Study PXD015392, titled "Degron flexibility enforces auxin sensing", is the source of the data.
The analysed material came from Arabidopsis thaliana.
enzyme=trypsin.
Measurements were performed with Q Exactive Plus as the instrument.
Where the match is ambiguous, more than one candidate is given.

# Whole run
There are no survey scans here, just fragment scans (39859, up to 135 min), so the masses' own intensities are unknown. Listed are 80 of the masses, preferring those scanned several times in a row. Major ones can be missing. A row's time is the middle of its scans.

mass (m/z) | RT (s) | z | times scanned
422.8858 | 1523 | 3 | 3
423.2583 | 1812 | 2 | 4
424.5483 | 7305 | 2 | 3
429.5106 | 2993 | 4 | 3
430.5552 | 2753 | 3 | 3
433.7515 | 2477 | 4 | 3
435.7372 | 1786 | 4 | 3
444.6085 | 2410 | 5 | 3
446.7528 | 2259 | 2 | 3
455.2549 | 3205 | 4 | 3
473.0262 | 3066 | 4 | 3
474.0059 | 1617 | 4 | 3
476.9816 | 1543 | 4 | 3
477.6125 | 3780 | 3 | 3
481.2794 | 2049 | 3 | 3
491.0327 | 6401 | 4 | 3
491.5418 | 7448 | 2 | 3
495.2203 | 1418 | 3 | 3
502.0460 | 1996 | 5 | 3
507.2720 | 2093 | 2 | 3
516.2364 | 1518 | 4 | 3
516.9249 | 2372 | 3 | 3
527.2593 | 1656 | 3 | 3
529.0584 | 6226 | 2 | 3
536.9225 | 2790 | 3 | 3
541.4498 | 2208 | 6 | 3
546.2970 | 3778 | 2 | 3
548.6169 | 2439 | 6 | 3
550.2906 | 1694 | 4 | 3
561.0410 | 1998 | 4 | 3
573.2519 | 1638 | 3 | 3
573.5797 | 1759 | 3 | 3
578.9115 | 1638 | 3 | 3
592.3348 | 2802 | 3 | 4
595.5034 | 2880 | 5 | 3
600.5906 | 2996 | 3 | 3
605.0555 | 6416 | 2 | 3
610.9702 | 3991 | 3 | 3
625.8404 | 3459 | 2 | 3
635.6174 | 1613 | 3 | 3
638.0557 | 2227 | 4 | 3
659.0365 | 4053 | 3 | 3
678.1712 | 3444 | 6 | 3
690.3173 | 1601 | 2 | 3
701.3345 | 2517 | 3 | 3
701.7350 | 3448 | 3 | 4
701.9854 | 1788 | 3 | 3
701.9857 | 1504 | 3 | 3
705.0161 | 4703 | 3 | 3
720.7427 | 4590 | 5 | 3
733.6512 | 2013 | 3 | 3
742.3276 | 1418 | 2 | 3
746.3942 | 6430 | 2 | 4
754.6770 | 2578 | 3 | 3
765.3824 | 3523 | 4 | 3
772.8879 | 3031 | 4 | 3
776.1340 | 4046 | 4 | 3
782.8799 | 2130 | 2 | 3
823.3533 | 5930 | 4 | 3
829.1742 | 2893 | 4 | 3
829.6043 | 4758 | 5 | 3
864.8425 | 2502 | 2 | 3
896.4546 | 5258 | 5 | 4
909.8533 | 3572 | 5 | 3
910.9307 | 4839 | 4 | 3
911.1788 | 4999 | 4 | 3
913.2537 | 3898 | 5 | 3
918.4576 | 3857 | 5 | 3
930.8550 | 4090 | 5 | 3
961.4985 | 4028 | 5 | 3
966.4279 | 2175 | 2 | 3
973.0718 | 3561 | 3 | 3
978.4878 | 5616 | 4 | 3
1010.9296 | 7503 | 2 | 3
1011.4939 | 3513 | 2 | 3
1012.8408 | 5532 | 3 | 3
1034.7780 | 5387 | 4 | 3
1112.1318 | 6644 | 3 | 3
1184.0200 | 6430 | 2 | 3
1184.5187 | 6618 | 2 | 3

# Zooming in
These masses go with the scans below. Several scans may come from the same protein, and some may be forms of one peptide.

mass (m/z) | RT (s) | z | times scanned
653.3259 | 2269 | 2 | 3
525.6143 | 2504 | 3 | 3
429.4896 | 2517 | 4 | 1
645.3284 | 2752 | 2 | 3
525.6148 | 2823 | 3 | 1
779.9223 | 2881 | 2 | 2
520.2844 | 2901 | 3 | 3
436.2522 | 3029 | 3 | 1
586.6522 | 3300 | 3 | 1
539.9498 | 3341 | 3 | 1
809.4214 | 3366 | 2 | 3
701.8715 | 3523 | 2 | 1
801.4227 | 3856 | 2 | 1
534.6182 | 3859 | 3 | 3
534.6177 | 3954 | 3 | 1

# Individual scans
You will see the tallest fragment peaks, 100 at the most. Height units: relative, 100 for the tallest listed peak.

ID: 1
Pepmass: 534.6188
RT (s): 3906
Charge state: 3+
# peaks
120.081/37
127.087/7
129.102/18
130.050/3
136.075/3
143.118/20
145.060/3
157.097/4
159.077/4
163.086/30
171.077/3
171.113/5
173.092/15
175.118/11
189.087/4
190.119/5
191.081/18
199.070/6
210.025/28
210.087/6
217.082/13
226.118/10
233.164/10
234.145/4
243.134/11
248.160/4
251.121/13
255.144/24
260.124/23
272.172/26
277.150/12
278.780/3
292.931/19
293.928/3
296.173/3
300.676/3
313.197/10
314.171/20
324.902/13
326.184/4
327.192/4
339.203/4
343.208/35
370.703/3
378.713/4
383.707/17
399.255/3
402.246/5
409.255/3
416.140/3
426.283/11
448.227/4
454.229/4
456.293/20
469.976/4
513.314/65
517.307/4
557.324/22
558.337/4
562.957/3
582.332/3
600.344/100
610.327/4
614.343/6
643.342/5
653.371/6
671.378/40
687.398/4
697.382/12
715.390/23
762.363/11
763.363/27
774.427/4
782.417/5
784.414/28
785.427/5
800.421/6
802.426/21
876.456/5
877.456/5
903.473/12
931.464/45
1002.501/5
Peak annotations: 175.118 (y1) | 272.172 (y2) | 343.208 (y3) | 456.293 (y4) | 513.314 (y5) | 600.344 (y6) | 300.676 (y6^2) | 671.378 (y7) | 800.421 (y8) | 157.097 (b1) | 313.197 (b2) | 426.283 (b3) | 557.324 (b4) | 614.343 (b5) | 715.390 (b6) | 802.426 (b7) | 931.464 (b8) | 1002.501 (b9) | 255.144 (y2-NH3) | 326.184 (y3-NH3) | 582.332 (y6-H2O) | 653.371 (y7-H2O) | 327.192 (y7-H2O^2) | 782.417 (y8-H2O) | 296.173 (b2-NH3) | 409.255 (b3-NH3) | 697.382 (b6-H2O) | 784.414 (b7-H2O) | 129.102 (a1) | 687.398 (a6) | 774.427 (a7) | 903.473 (a8) | 143.118 (GL-CO internal) | 145.060 (SG internal) | 159.077 (GT internal) | 171.077 (TS-H2O internal) | 171.113 (GL internal) | 189.087 (TS internal) | 199.070 (SE-H2O internal) | 217.082 (SE internal) | 339.203 (GLAP internal)
Call: [Carbamyl]-LRIMGTSEASGLAPR
Est. probability: 90%
Source protein: Auxin-responsive protein IAA12 (IAA12, Q38830)

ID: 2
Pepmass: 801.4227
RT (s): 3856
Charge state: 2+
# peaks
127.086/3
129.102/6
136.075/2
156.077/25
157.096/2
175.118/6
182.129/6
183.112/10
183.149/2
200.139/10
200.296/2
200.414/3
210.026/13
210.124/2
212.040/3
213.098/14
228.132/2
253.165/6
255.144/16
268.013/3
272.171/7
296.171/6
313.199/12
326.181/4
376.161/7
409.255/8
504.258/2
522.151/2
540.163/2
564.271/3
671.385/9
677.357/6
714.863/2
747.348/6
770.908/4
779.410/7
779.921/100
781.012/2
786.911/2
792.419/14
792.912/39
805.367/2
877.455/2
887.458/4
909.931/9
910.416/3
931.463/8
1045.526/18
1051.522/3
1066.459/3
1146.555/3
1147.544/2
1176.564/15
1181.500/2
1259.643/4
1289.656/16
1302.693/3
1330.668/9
Same neutral mass as scan 1, at another charge. Shared peaks include that scan's b1, b2, b8, y1, y2 and y7.
Peak annotations: 175.118 (y1) | 272.171 (y2) | 671.385 (y7) | 887.458 (y9) | 1045.526 (y11) | 1176.564 (y12) | 1289.656 (y13) | 157.096 (b1) | 313.199 (b2) | 931.463 (b8) | 1146.555 (b11) | 1259.643 (b12) | 1330.668 (b13) | 255.144 (y2-NH3) | 326.181 (y3-NH3) | 714.863 (y14-NH3^2) | 296.171 (b2-NH3) | 409.255 (b3-NH3) | 129.102 (a1) | 792.419 (parent-H2O^2) | 792.912 (parent-NH3^2)
Call: [Carbamyl]-LRIMGTSEASGLAPR
Est. probability: 90%
Source protein: Auxin-responsive protein IAA12 (IAA12, Q38830)

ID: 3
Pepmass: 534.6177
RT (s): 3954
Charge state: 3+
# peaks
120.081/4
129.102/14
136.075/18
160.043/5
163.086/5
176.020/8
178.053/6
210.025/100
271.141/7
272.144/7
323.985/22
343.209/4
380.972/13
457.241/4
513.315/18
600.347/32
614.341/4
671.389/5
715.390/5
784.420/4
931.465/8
Peak annotations: 343.209 (y3) | 513.315 (y5) | 600.347 (y6) | 671.389 (y7) | 614.341 (b5) | 715.390 (b6) | 931.465 (b8) | 784.420 (b7-H2O) | 129.102 (a1)
Call: [Carbamyl]-LRIMGTSEASGLAPR
Est. probability: 35%
Also possible: other (65%)
Source protein: Auxin-responsive protein IAA12 (IAA12, Q38830), if the peptide is right

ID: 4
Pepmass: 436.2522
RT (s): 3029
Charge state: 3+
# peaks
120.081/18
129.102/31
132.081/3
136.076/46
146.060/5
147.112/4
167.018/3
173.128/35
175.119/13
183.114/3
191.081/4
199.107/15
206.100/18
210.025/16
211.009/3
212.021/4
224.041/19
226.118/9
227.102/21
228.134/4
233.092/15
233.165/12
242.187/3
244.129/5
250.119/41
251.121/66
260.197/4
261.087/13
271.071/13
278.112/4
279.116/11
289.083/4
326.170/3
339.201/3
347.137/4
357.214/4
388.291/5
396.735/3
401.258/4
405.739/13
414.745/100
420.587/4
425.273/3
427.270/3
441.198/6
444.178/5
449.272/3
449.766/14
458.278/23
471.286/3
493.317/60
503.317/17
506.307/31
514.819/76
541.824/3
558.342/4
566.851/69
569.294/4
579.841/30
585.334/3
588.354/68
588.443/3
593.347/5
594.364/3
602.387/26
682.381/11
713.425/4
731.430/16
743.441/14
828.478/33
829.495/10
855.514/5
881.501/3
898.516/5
Peak annotations: 175.119 (y1) | 401.258 (y6^2) | 458.278 (y7^2) | 514.819 (y8^2) | 588.354 (y9^2) | 279.116 (b2) | 898.516 (y7-NH3) | 449.272 (y7-H2O^2) | 449.766 (y7-NH3^2) | 506.307 (y8-NH3^2) | 579.841 (y9-NH3^2) | 251.121 (a2) | 120.081 (imm(F))
Call: MFINSVK[Carbamyl]RLR
Est. probability: 70%
Also possible: other (30%)
Source protein: Auxin-responsive protein IAA12 (IAA12, Q38830) (or a close relative), if the peptide is right

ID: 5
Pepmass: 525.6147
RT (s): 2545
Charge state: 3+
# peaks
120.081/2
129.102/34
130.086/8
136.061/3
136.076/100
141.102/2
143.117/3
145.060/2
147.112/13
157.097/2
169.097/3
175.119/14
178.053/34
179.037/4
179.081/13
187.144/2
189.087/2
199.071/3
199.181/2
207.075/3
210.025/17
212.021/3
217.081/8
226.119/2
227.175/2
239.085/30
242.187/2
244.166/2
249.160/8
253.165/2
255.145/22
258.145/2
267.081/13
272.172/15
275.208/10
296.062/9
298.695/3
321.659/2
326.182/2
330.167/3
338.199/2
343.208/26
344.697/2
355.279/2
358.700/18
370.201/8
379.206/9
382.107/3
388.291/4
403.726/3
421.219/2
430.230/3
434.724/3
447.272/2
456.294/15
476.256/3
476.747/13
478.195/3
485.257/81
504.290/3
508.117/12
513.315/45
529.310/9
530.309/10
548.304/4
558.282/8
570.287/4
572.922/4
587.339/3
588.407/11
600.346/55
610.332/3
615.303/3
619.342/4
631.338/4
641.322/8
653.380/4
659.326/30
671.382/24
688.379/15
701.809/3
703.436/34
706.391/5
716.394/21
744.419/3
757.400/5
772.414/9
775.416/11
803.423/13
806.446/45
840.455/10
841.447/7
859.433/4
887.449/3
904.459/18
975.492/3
Relative to scan 2, this peptide measures about 27.01 Da lighter. Shared peaks include that scan's y1, y2, y7 and y9. Shifted by that mass: that scan's b8 to 904.459.
Peak annotations: 175.119 (y1) | 272.172 (y2) | 343.208 (y3) | 456.294 (y4) | 513.315 (y5) | 600.346 (y6) | 671.382 (y7) | 887.449 (y9) | 530.309 (b4) | 587.339 (b5) | 688.379 (b6) | 344.697 (b6^2) | 775.416 (b7) | 904.459 (b8) | 975.492 (b9) | 255.145 (y2-NH3) | 326.182 (y3-NH3) | 653.380 (y7-H2O) | 253.165 (b2-NH3) | 757.400 (b7-H2O) | 379.206 (b7-H2O^2) | 840.455 (b8-CH4SO) | 355.279 (a3) | 258.145 (SGL internal)
Call: LRIM[Oxidation]GTSEASGLAPR
Est. probability: 99%
Source protein: Auxin-responsive protein IAA12 (IAA12, Q38830)

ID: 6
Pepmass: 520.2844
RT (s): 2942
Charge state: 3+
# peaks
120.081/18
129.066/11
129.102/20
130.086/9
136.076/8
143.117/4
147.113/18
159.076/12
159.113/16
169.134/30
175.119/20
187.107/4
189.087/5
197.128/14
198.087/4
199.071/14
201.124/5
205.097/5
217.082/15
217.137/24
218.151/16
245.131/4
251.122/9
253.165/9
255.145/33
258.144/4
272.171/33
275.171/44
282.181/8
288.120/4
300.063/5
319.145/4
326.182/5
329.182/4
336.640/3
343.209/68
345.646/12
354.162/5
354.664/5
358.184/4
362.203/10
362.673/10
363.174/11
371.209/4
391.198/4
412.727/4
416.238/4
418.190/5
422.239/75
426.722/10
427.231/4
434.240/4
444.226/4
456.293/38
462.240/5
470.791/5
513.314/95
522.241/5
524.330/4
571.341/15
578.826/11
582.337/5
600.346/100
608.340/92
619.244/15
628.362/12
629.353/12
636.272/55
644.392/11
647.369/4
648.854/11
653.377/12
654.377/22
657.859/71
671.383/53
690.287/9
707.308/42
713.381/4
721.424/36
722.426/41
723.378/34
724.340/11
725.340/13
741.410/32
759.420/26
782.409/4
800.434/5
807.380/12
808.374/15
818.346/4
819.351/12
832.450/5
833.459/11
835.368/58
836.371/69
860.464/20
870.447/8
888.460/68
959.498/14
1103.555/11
Against scan 5, this peptide measures about 15.99 Da lighter. The peaks in common include scan 5's y1, y2, y3, y4, y5, y6 and y7. Shifted by that mass: that scan's b5 to 571.341, b7 to 759.420, b8 to 888.460, b9 to 959.498.
Peak annotations: 175.119 (y1) | 272.171 (y2) | 343.209 (y3) | 456.293 (y4) | 513.314 (y5) | 600.346 (y6) | 671.383 (y7) | 723.378 (y14^2) | 571.341 (b5) | 759.420 (b7) | 888.460 (b8) | 959.498 (b9) | 1103.555 (b11) | 255.145 (y2-NH3) | 326.182 (y3-NH3) | 582.337 (y6-H2O) | 653.377 (y7-H2O) | 782.409 (y8-H2O) | 253.165 (b2-NH3) | 654.377 (b6-H2O) | 741.410 (b7-H2O) | 371.209 (b7-H2O^2) | 870.447 (b8-H2O) | 860.464 (a8) | 258.144 (SGL internal) | 282.181 (LAP internal) | 288.120 (SEA internal) | 329.182 (ASGL internal)
Call: LRIMGTSEASGLAPR
Est. probability: 99%
Source protein: Auxin-responsive protein IAA12 (IAA12, Q38830)

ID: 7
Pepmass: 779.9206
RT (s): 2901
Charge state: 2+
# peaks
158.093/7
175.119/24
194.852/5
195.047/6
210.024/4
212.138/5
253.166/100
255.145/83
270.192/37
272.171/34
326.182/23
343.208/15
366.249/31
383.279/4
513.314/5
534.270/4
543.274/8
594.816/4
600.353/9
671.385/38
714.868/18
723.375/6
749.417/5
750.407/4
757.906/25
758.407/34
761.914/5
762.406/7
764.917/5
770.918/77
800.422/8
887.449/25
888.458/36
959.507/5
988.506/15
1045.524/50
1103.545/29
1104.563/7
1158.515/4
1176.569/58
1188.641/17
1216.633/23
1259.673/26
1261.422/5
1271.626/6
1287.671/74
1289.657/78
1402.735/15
Same neutral mass as scan 6, in a different charge state. The peaks in common include that scan's b11, y1, y2, y3, y5, y6, y7 and y14^2.
Peak annotations: 175.119 (y1) | 272.171 (y2) | 343.208 (y3) | 513.314 (y5) | 600.353 (y6) | 671.385 (y7) | 800.422 (y8) | 887.449 (y9) | 988.506 (y10) | 1045.524 (y11) | 1176.569 (y12) | 1289.657 (y13) | 723.375 (y14^2) | 270.192 (b2) | 383.279 (b3) | 888.458 (b8) | 959.507 (b9) | 1103.545 (b11) | 1216.633 (b12) | 1287.671 (b13) | 158.093 (y1-NH3) | 255.145 (y2-NH3) | 326.182 (y3-NH3) | 1271.626 (y13-H2O) | 714.868 (y14-NH3^2) | 253.166 (b2-NH3) | 366.249 (b3-NH3) | 543.274 (b11-H2O^2) | 1188.641 (a12) | 1259.673 (a13) | 770.918 (parent-H2O^2)
Call: LRIMGTSEASGLAPR
Est. probability: 99%
Source protein: Auxin-responsive protein IAA12 (IAA12, Q38830)

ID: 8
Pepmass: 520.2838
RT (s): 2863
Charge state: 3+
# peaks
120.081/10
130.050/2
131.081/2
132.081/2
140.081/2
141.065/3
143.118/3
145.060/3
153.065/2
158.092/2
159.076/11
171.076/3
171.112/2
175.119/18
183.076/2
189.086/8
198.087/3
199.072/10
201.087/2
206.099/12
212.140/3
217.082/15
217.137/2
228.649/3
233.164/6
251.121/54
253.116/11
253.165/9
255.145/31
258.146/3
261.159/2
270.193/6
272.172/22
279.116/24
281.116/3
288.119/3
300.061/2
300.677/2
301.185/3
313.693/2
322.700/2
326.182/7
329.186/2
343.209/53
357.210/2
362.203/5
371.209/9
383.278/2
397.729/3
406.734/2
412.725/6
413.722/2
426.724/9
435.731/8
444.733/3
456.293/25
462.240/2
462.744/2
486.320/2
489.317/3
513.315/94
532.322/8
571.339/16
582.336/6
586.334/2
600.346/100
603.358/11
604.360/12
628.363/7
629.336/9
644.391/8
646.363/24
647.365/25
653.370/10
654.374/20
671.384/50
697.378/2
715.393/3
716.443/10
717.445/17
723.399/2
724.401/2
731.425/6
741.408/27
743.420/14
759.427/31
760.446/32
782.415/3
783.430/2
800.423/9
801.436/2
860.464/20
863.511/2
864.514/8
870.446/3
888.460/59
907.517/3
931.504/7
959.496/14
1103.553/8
The same precursor as scan 6. The peaks in common include that scan's b11, y1, y2, y3, y4, y5, y6 and y7.
Peak annotations: 175.119 (y1) | 272.172 (y2) | 343.209 (y3) | 456.293 (y4) | 228.649 (y4^2) | 513.315 (y5) | 600.346 (y6) | 300.677 (y6^2) | 671.384 (y7) | 800.423 (y8) | 270.193 (b2) | 383.278 (b3) | 571.339 (b5) | 888.460 (b8) | 444.733 (b8^2) | 959.496 (b9) | 1103.553 (b11) | 158.092 (y1-NH3) | 255.145 (y2-NH3) | 326.182 (y3-NH3) | 582.336 (y6-H2O) | 653.370 (y7-H2O) | 782.415 (y8-H2O) | 253.165 (b2-NH3) | 654.374 (b6-H2O) | 741.408 (b7-H2O) | 371.209 (b7-H2O^2) | 870.446 (b8-H2O) | 435.731 (b8-H2O^2) | 860.464 (a8) | 931.504 (a9) | 131.081 (GT-CO internal) | 141.065 (GT-H2O internal) | 143.118 (GL-CO internal) | 145.060 (SG internal) | 159.076 (GT internal) | 171.076 (TS-H2O internal) | 171.112 (GL internal) | 183.076 (EA-H2O internal) | 189.086 (TS internal) | 199.072 (SE-H2O internal) | 201.087 (EA internal) | 217.082 (SE internal) | 258.146 (SGL internal) | 288.119 (SEA internal)
Call: LRIMGTSEASGLAPR
Est. probability: 99%
Source protein: Auxin-responsive protein IAA12 (IAA12, Q38830)

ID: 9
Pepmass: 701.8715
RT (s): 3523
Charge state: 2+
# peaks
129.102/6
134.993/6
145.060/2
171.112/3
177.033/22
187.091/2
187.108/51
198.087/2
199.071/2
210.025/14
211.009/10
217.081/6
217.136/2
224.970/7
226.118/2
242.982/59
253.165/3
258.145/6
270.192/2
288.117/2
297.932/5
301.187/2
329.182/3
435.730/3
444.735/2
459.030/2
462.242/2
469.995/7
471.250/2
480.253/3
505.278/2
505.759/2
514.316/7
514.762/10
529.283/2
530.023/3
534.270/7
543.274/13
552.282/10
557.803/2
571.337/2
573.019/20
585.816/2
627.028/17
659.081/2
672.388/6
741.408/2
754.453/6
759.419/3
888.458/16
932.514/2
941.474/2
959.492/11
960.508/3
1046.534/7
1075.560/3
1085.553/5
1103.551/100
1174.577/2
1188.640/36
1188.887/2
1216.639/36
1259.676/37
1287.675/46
Compared with scan 7, this peptide measures about 156.10 Da lighter. Shared peaks include that scan's b2, b8, b9, b11, b12 and b13. Shifted by that mass: that scan's y3 to 187.108 (y2 here).
Peak annotations: 187.108 (y2) | 270.192 (b2) | 514.316 (b4) | 571.337 (b5) | 672.388 (b6) | 759.419 (b7) | 888.458 (b8) | 444.735 (b8^2) | 959.492 (b9) | 480.253 (b9^2) | 1046.534 (b10) | 1103.551 (b11) | 552.282 (b11^2) | 1216.639 (b12) | 1287.675 (b13) | 253.165 (b2-NH3) | 741.408 (b7-H2O) | 435.730 (b8-H2O^2) | 471.250 (b9-H2O^2) | 514.762 (b10-H2O^2) | 1085.553 (b11-H2O) | 543.274 (b11-H2O^2) | 1075.560 (a11) | 1188.640 (a12) | 1259.676 (a13) | 145.060 (SG internal) | 171.112 (GL internal) | 199.071 (SE-H2O internal) | 217.081 (SE internal) | 258.145 (SGL internal) | 288.117 (SEA internal) | 329.182 (ASGL internal)
Call: LRIMGTSEASGLAP
Est. probability: 99%
Source protein: Auxin-responsive protein IAA12 (IAA12, Q38830)

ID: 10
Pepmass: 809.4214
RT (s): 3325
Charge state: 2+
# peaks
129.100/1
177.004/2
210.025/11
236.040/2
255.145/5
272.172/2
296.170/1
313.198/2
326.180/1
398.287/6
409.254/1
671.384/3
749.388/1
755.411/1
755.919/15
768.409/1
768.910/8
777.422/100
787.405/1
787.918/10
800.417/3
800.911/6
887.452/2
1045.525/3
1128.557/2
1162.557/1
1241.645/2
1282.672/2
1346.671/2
Relative to scan 1, the neutral mass is about 15.99 Da heavier. Shared peaks include scan 1's b2, y2, y7 and y8.
Peak annotations: 272.172 (y2) | 671.384 (y7) | 800.417 (y8) | 887.452 (y9) | 1045.525 (y11) | 313.198 (b2) | 1162.557 (b11) | 1346.671 (b13) | 255.145 (y2-NH3) | 326.180 (y3-NH3) | 1128.557 (y12-CH4SO) | 1241.645 (y13-CH4SO) | 296.170 (b2-NH3) | 409.254 (b3-NH3) | 1282.672 (b13-CH4SO) | 129.100 (a1) | 398.287 (a3) | 777.422 (parent-CH4SO^2) | 800.911 (parent-NH3^2)
Call: [Carbamyl]-LRIM[Oxidation]GTSEASGLAPR
Est. probability: 90%
Source protein: Auxin-responsive protein IAA12 (IAA12, Q38830)

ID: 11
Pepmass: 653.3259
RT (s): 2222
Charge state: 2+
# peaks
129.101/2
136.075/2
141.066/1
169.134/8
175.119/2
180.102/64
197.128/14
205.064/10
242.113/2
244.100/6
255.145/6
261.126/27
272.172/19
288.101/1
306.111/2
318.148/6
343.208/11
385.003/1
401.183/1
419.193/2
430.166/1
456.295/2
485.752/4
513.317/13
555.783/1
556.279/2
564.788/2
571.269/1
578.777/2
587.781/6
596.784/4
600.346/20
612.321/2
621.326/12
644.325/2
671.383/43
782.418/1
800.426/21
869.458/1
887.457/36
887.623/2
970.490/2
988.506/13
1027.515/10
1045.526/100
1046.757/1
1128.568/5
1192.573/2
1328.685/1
Relative to scan 5, this peptide measures about 269.19 Da lighter. Shared peaks include that scan's y1, y2, y3, y4, y5, y6, y7 and y9. Moved by the same mass: scan 5's b4 to 261.126 (b2 here), b5 to 318.148 (b3 here), b6 to 419.193 (b4 here).
Peak annotations: 175.119 (y1) | 272.172 (y2) | 343.208 (y3) | 456.295 (y4) | 513.317 (y5) | 600.346 (y6) | 671.383 (y7) | 800.426 (y8) | 887.457 (y9) | 988.506 (y10) | 1045.526 (y11) | 1192.573 (y12) | 596.784 (y12^2) | 261.126 (b2) | 318.148 (b3) | 419.193 (b4) | 255.145 (y2-NH3) | 782.418 (y8-H2O) | 970.490 (y10-H2O) | 485.752 (y10-H2O^2) | 1027.515 (y11-H2O) | 1128.568 (y12-CH4SO) | 564.788 (y12-CH4SO^2) | 587.781 (y12-H2O^2) | 197.128 (b2-CH4SO) | 401.183 (b4-H2O) | 571.269 (b6-CH4SO) | 621.326 (parent-CH4SO^2) | 644.325 (parent-H2O^2) | 205.064 (M[Oxidation]G internal) | 288.101 (M[Oxidation]GT-H2O internal) | 306.111 (M[Oxidation]GT internal)
Call: IM[Oxidation]GTSEASGLAPR
Est. probability: 99%
Source protein: Auxin-responsive protein IAA12 (IAA12, Q38830)

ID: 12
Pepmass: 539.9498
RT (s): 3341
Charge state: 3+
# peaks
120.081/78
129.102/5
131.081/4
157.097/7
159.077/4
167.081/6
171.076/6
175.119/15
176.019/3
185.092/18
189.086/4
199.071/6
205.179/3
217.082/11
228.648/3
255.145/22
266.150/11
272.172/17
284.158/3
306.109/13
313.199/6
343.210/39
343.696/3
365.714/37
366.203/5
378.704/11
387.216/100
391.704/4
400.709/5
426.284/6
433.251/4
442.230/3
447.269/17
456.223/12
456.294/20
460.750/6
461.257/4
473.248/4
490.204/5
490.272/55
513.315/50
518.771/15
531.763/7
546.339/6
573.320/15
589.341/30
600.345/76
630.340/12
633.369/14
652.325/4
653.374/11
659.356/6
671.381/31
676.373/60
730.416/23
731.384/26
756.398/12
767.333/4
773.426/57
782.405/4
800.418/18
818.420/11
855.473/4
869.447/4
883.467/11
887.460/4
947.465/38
The same neutral mass as scan 10, in a different charge state and at about the same time. Recurring here: scan 10's b2, y2, y7, y8 and y9.
Peak annotations: 175.119 (y1) | 272.172 (y2) | 343.210 (y3) | 456.294 (y4) | 228.648 (y4^2) | 513.315 (y5) | 600.345 (y6) | 671.381 (y7) | 800.418 (y8) | 400.709 (y8^2) | 887.460 (y9) | 157.097 (b1) | 313.199 (b2) | 426.284 (b3) | 573.320 (b4) | 630.340 (b5) | 731.384 (b6) | 366.203 (b6^2) | 818.420 (b7) | 947.465 (b8) | 255.145 (y2-NH3) | 653.374 (y7-H2O) | 782.405 (y8-H2O) | 391.704 (y8-H2O^2) | 869.447 (y9-H2O) | 883.467 (b8-CH4SO) | 129.102 (a1) | 306.109 (M[Oxidation]GT internal)
Call: [Carbamyl]-LRIM[Oxidation]GTSEASGLAPR
Est. probability: 90%
Source protein: Auxin-responsive protein IAA12 (IAA12, Q38830)

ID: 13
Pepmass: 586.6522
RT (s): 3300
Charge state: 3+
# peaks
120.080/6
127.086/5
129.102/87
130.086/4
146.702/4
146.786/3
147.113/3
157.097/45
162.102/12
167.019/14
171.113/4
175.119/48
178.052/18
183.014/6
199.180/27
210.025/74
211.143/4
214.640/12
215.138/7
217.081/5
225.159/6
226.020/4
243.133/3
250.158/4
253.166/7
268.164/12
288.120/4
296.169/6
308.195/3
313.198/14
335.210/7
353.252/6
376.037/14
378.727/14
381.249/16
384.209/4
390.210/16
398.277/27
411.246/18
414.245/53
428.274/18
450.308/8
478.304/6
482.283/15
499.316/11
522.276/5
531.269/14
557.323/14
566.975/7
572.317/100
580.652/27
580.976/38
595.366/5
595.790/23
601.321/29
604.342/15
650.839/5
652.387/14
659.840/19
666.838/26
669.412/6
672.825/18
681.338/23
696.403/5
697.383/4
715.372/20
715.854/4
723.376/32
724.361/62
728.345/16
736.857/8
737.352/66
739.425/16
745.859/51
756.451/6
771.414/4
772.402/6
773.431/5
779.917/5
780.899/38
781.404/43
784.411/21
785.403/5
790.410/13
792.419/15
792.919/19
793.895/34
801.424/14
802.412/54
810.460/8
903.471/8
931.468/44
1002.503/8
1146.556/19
Compared with scan 1, the neutral mass is about 156.10 Da heavier. Shared peaks include scan 1's b1, b2, b4, b7, b8, b9 and y1. Moved by the same mass, divided by the ion's charge: that scan's y2 to 428.274 (y3 here), y3 to 499.316 (y4 here), y5 to 669.412 (y6 here), y6 to 756.451 (y7 here), y6^2 to 378.727 (y7^2 here).
Peak annotations: 175.119 (y1) | 428.274 (y3) | 214.640 (y3^2) | 499.316 (y4) | 250.158 (y4^2) | 669.412 (y6) | 335.210 (y6^2) | 756.451 (y7) | 378.727 (y7^2) | 414.245 (y8^2) | 522.276 (y10^2) | 601.321 (y12^2) | 666.838 (y13^2) | 723.376 (y14^2) | 801.424 (y15^2) | 157.097 (b1) | 313.198 (b2) | 557.323 (b4) | 802.412 (b7) | 931.468 (b8) | 1002.503 (b9) | 1146.556 (b11) | 792.419 (b15^2) | 411.246 (y3-NH3) | 482.283 (y4-NH3) | 595.366 (y5-NH3) | 652.387 (y6-NH3) | 739.425 (y7-NH3) | 810.460 (y8-NH3) | 792.919 (y15-NH3^2) | 296.169 (b2-NH3) | 697.383 (b6-H2O) | 784.411 (b7-H2O) | 785.403 (b7-NH3) | 129.102 (a1) | 903.471 (a8) | 580.652 (parent-H2O^3) | 580.976 (parent-NH3^3) | 171.113 (GL internal) | 217.081 (SE internal) | 288.120 (SEA internal)
Call: [Carbamyl]-LRIMGTSEASGLAPRR
Est. probability: 90%
Source protein: Auxin-responsive protein IAA12 (IAA12, Q38830)

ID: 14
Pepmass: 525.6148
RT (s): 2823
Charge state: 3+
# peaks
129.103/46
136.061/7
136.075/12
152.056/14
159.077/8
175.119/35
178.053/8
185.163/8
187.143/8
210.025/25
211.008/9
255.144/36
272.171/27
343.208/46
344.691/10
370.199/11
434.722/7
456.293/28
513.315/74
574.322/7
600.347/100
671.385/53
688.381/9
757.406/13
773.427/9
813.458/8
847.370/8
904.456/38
Same precursor as scan 5, but 5 min later. Shared peaks include that scan's b8, y1, y2, y3, y4, y5, y6 and y7.
Peak annotations: 175.119 (y1) | 272.171 (y2) | 343.208 (y3) | 456.293 (y4) | 513.315 (y5) | 600.347 (y6) | 671.385 (y7) | 688.381 (b6) | 344.691 (b6^2) | 904.456 (b8) | 255.144 (y2-NH3) | 757.406 (b7-H2O) | 159.077 (GT internal)
Call: LRIM[Oxidation]GTSEASGLAPR
Est. probability: 99%
Source protein: Auxin-responsive protein IAA12 (IAA12, Q38830)

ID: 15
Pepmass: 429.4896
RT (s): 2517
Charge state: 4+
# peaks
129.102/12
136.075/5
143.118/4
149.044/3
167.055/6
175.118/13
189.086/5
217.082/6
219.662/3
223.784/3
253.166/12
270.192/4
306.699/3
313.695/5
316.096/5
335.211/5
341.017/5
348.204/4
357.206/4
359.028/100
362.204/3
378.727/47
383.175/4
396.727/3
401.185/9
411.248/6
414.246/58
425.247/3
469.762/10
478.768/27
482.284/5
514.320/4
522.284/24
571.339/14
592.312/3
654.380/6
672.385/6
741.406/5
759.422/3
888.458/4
Relative to scan 13, the neutral mass is about 43.01 Da lighter. The peaks in common include scan 13's y1, y6^2, y7^2, y8^2 and y10^2. Shifted by that mass: scan 13's b2 to 270.192, b4 to 514.320, b7 to 759.422, b8 to 888.458.
Peak annotations: 175.118 (y1) | 306.699 (y5^2) | 335.211 (y6^2) | 378.727 (y7^2) | 414.246 (y8^2) | 478.768 (y9^2) | 522.284 (y10^2) | 270.192 (b2) | 514.320 (b4) | 571.339 (b5) | 672.385 (b6) | 759.422 (b7) | 888.458 (b8) | 411.248 (y3-NH3) | 482.284 (y4-NH3) | 469.762 (y9-H2O^2) | 592.312 (y12-H2O^2) | 253.166 (b2-NH3) | 654.380 (b6-H2O) | 741.406 (b7-H2O) | 189.086 (TS internal) | 217.082 (SE internal)
Call: LRIMGTSEASGLAPRR
Est. probability: 99%
Source protein: Auxin-responsive protein IAA12 (IAA12, Q38830)

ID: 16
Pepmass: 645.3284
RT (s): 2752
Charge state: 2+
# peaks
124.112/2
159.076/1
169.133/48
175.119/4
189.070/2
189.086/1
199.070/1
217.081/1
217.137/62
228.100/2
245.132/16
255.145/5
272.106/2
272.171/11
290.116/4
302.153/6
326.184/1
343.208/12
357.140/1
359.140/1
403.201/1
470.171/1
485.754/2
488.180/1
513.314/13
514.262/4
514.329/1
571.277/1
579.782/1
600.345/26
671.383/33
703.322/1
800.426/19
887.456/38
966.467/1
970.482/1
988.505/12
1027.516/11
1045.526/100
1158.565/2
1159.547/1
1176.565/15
Compared with scan 11, the neutral mass is about 16.00 Da lighter. Recurring here: scan 11's y3, y5, y6, y7, y8, y9, y10 and y11. Moved by the same mass: that scan's b2 to 245.132, b3 to 302.153, b4 to 403.201, y12 to 1176.565.
Peak annotations: 175.119 (y1) | 272.171 (y2) | 343.208 (y3) | 513.314 (y5) | 600.345 (y6) | 671.383 (y7) | 800.426 (y8) | 887.456 (y9) | 988.505 (y10) | 1045.526 (y11) | 1176.565 (y12) | 245.132 (b2) | 302.153 (b3) | 403.201 (b4) | 255.145 (y2-NH3) | 326.184 (y3-NH3) | 485.754 (y10-H2O^2) | 1027.516 (y11-H2O) | 514.262 (y11-H2O^2) | 1158.565 (y12-H2O) | 1159.547 (y12-NH3) | 579.782 (y12-H2O^2) | 217.137 (a2) | 159.076 (GT internal) | 189.070 (MG internal) | 189.086 (TS internal) | 199.070 (SE-H2O internal) | 217.081 (SE internal) | 272.106 (MGT-H2O internal) | 290.116 (MGT internal)
Call: IMGTSEASGLAPR
Est. probability: 99%
Source protein: Auxin-responsive protein IAA12 (IAA12, Q38830)

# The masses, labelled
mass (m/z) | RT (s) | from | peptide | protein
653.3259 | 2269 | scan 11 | IM[Oxidation]GTSEASGLAPR | IAA12
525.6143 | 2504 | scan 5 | LRIM[Oxidation]GTSEASGLAPR | IAA12
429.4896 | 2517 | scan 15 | LRIMGTSEASGLAPRR | IAA12
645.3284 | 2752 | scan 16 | IMGTSEASGLAPR | IAA12
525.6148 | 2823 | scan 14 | LRIM[Oxidation]GTSEASGLAPR | IAA12
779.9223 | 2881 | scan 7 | LRIMGTSEASGLAPR | IAA12
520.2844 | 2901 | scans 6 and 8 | LRIMGTSEASGLAPR | IAA12
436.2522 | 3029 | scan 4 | MFINSVK[Carbamyl]RLR (uncertain) | IAA12 (or a close relative), if the peptide is right
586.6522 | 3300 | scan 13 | [Carbamyl]-LRIMGTSEASGLAPRR | IAA12
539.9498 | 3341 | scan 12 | [Carbamyl]-LRIM[Oxidation]GTSEASGLAPR | IAA12
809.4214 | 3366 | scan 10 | [Carbamyl]-LRIM[Oxidation]GTSEASGLAPR | IAA12
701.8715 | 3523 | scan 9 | LRIMGTSEASGLAP | IAA12
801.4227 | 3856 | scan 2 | [Carbamyl]-LRIMGTSEASGLAPR | IAA12
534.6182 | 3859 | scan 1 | [Carbamyl]-LRIMGTSEASGLAPR | IAA12
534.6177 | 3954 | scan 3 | [Carbamyl]-LRIMGTSEASGLAPR (only a guess) | IAA12, if the peptide is right

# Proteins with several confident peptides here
- Scans 1, 2, 5, 6, 7, 8, 9, 10, 11, 12, 13, 14, 15 and 16: 4 peptides of Auxin-responsive protein IAA12 (IAA12, Q38830). These scans cover residues 212-227 of its 239 residues. Scans 3 and 4 may belong here too.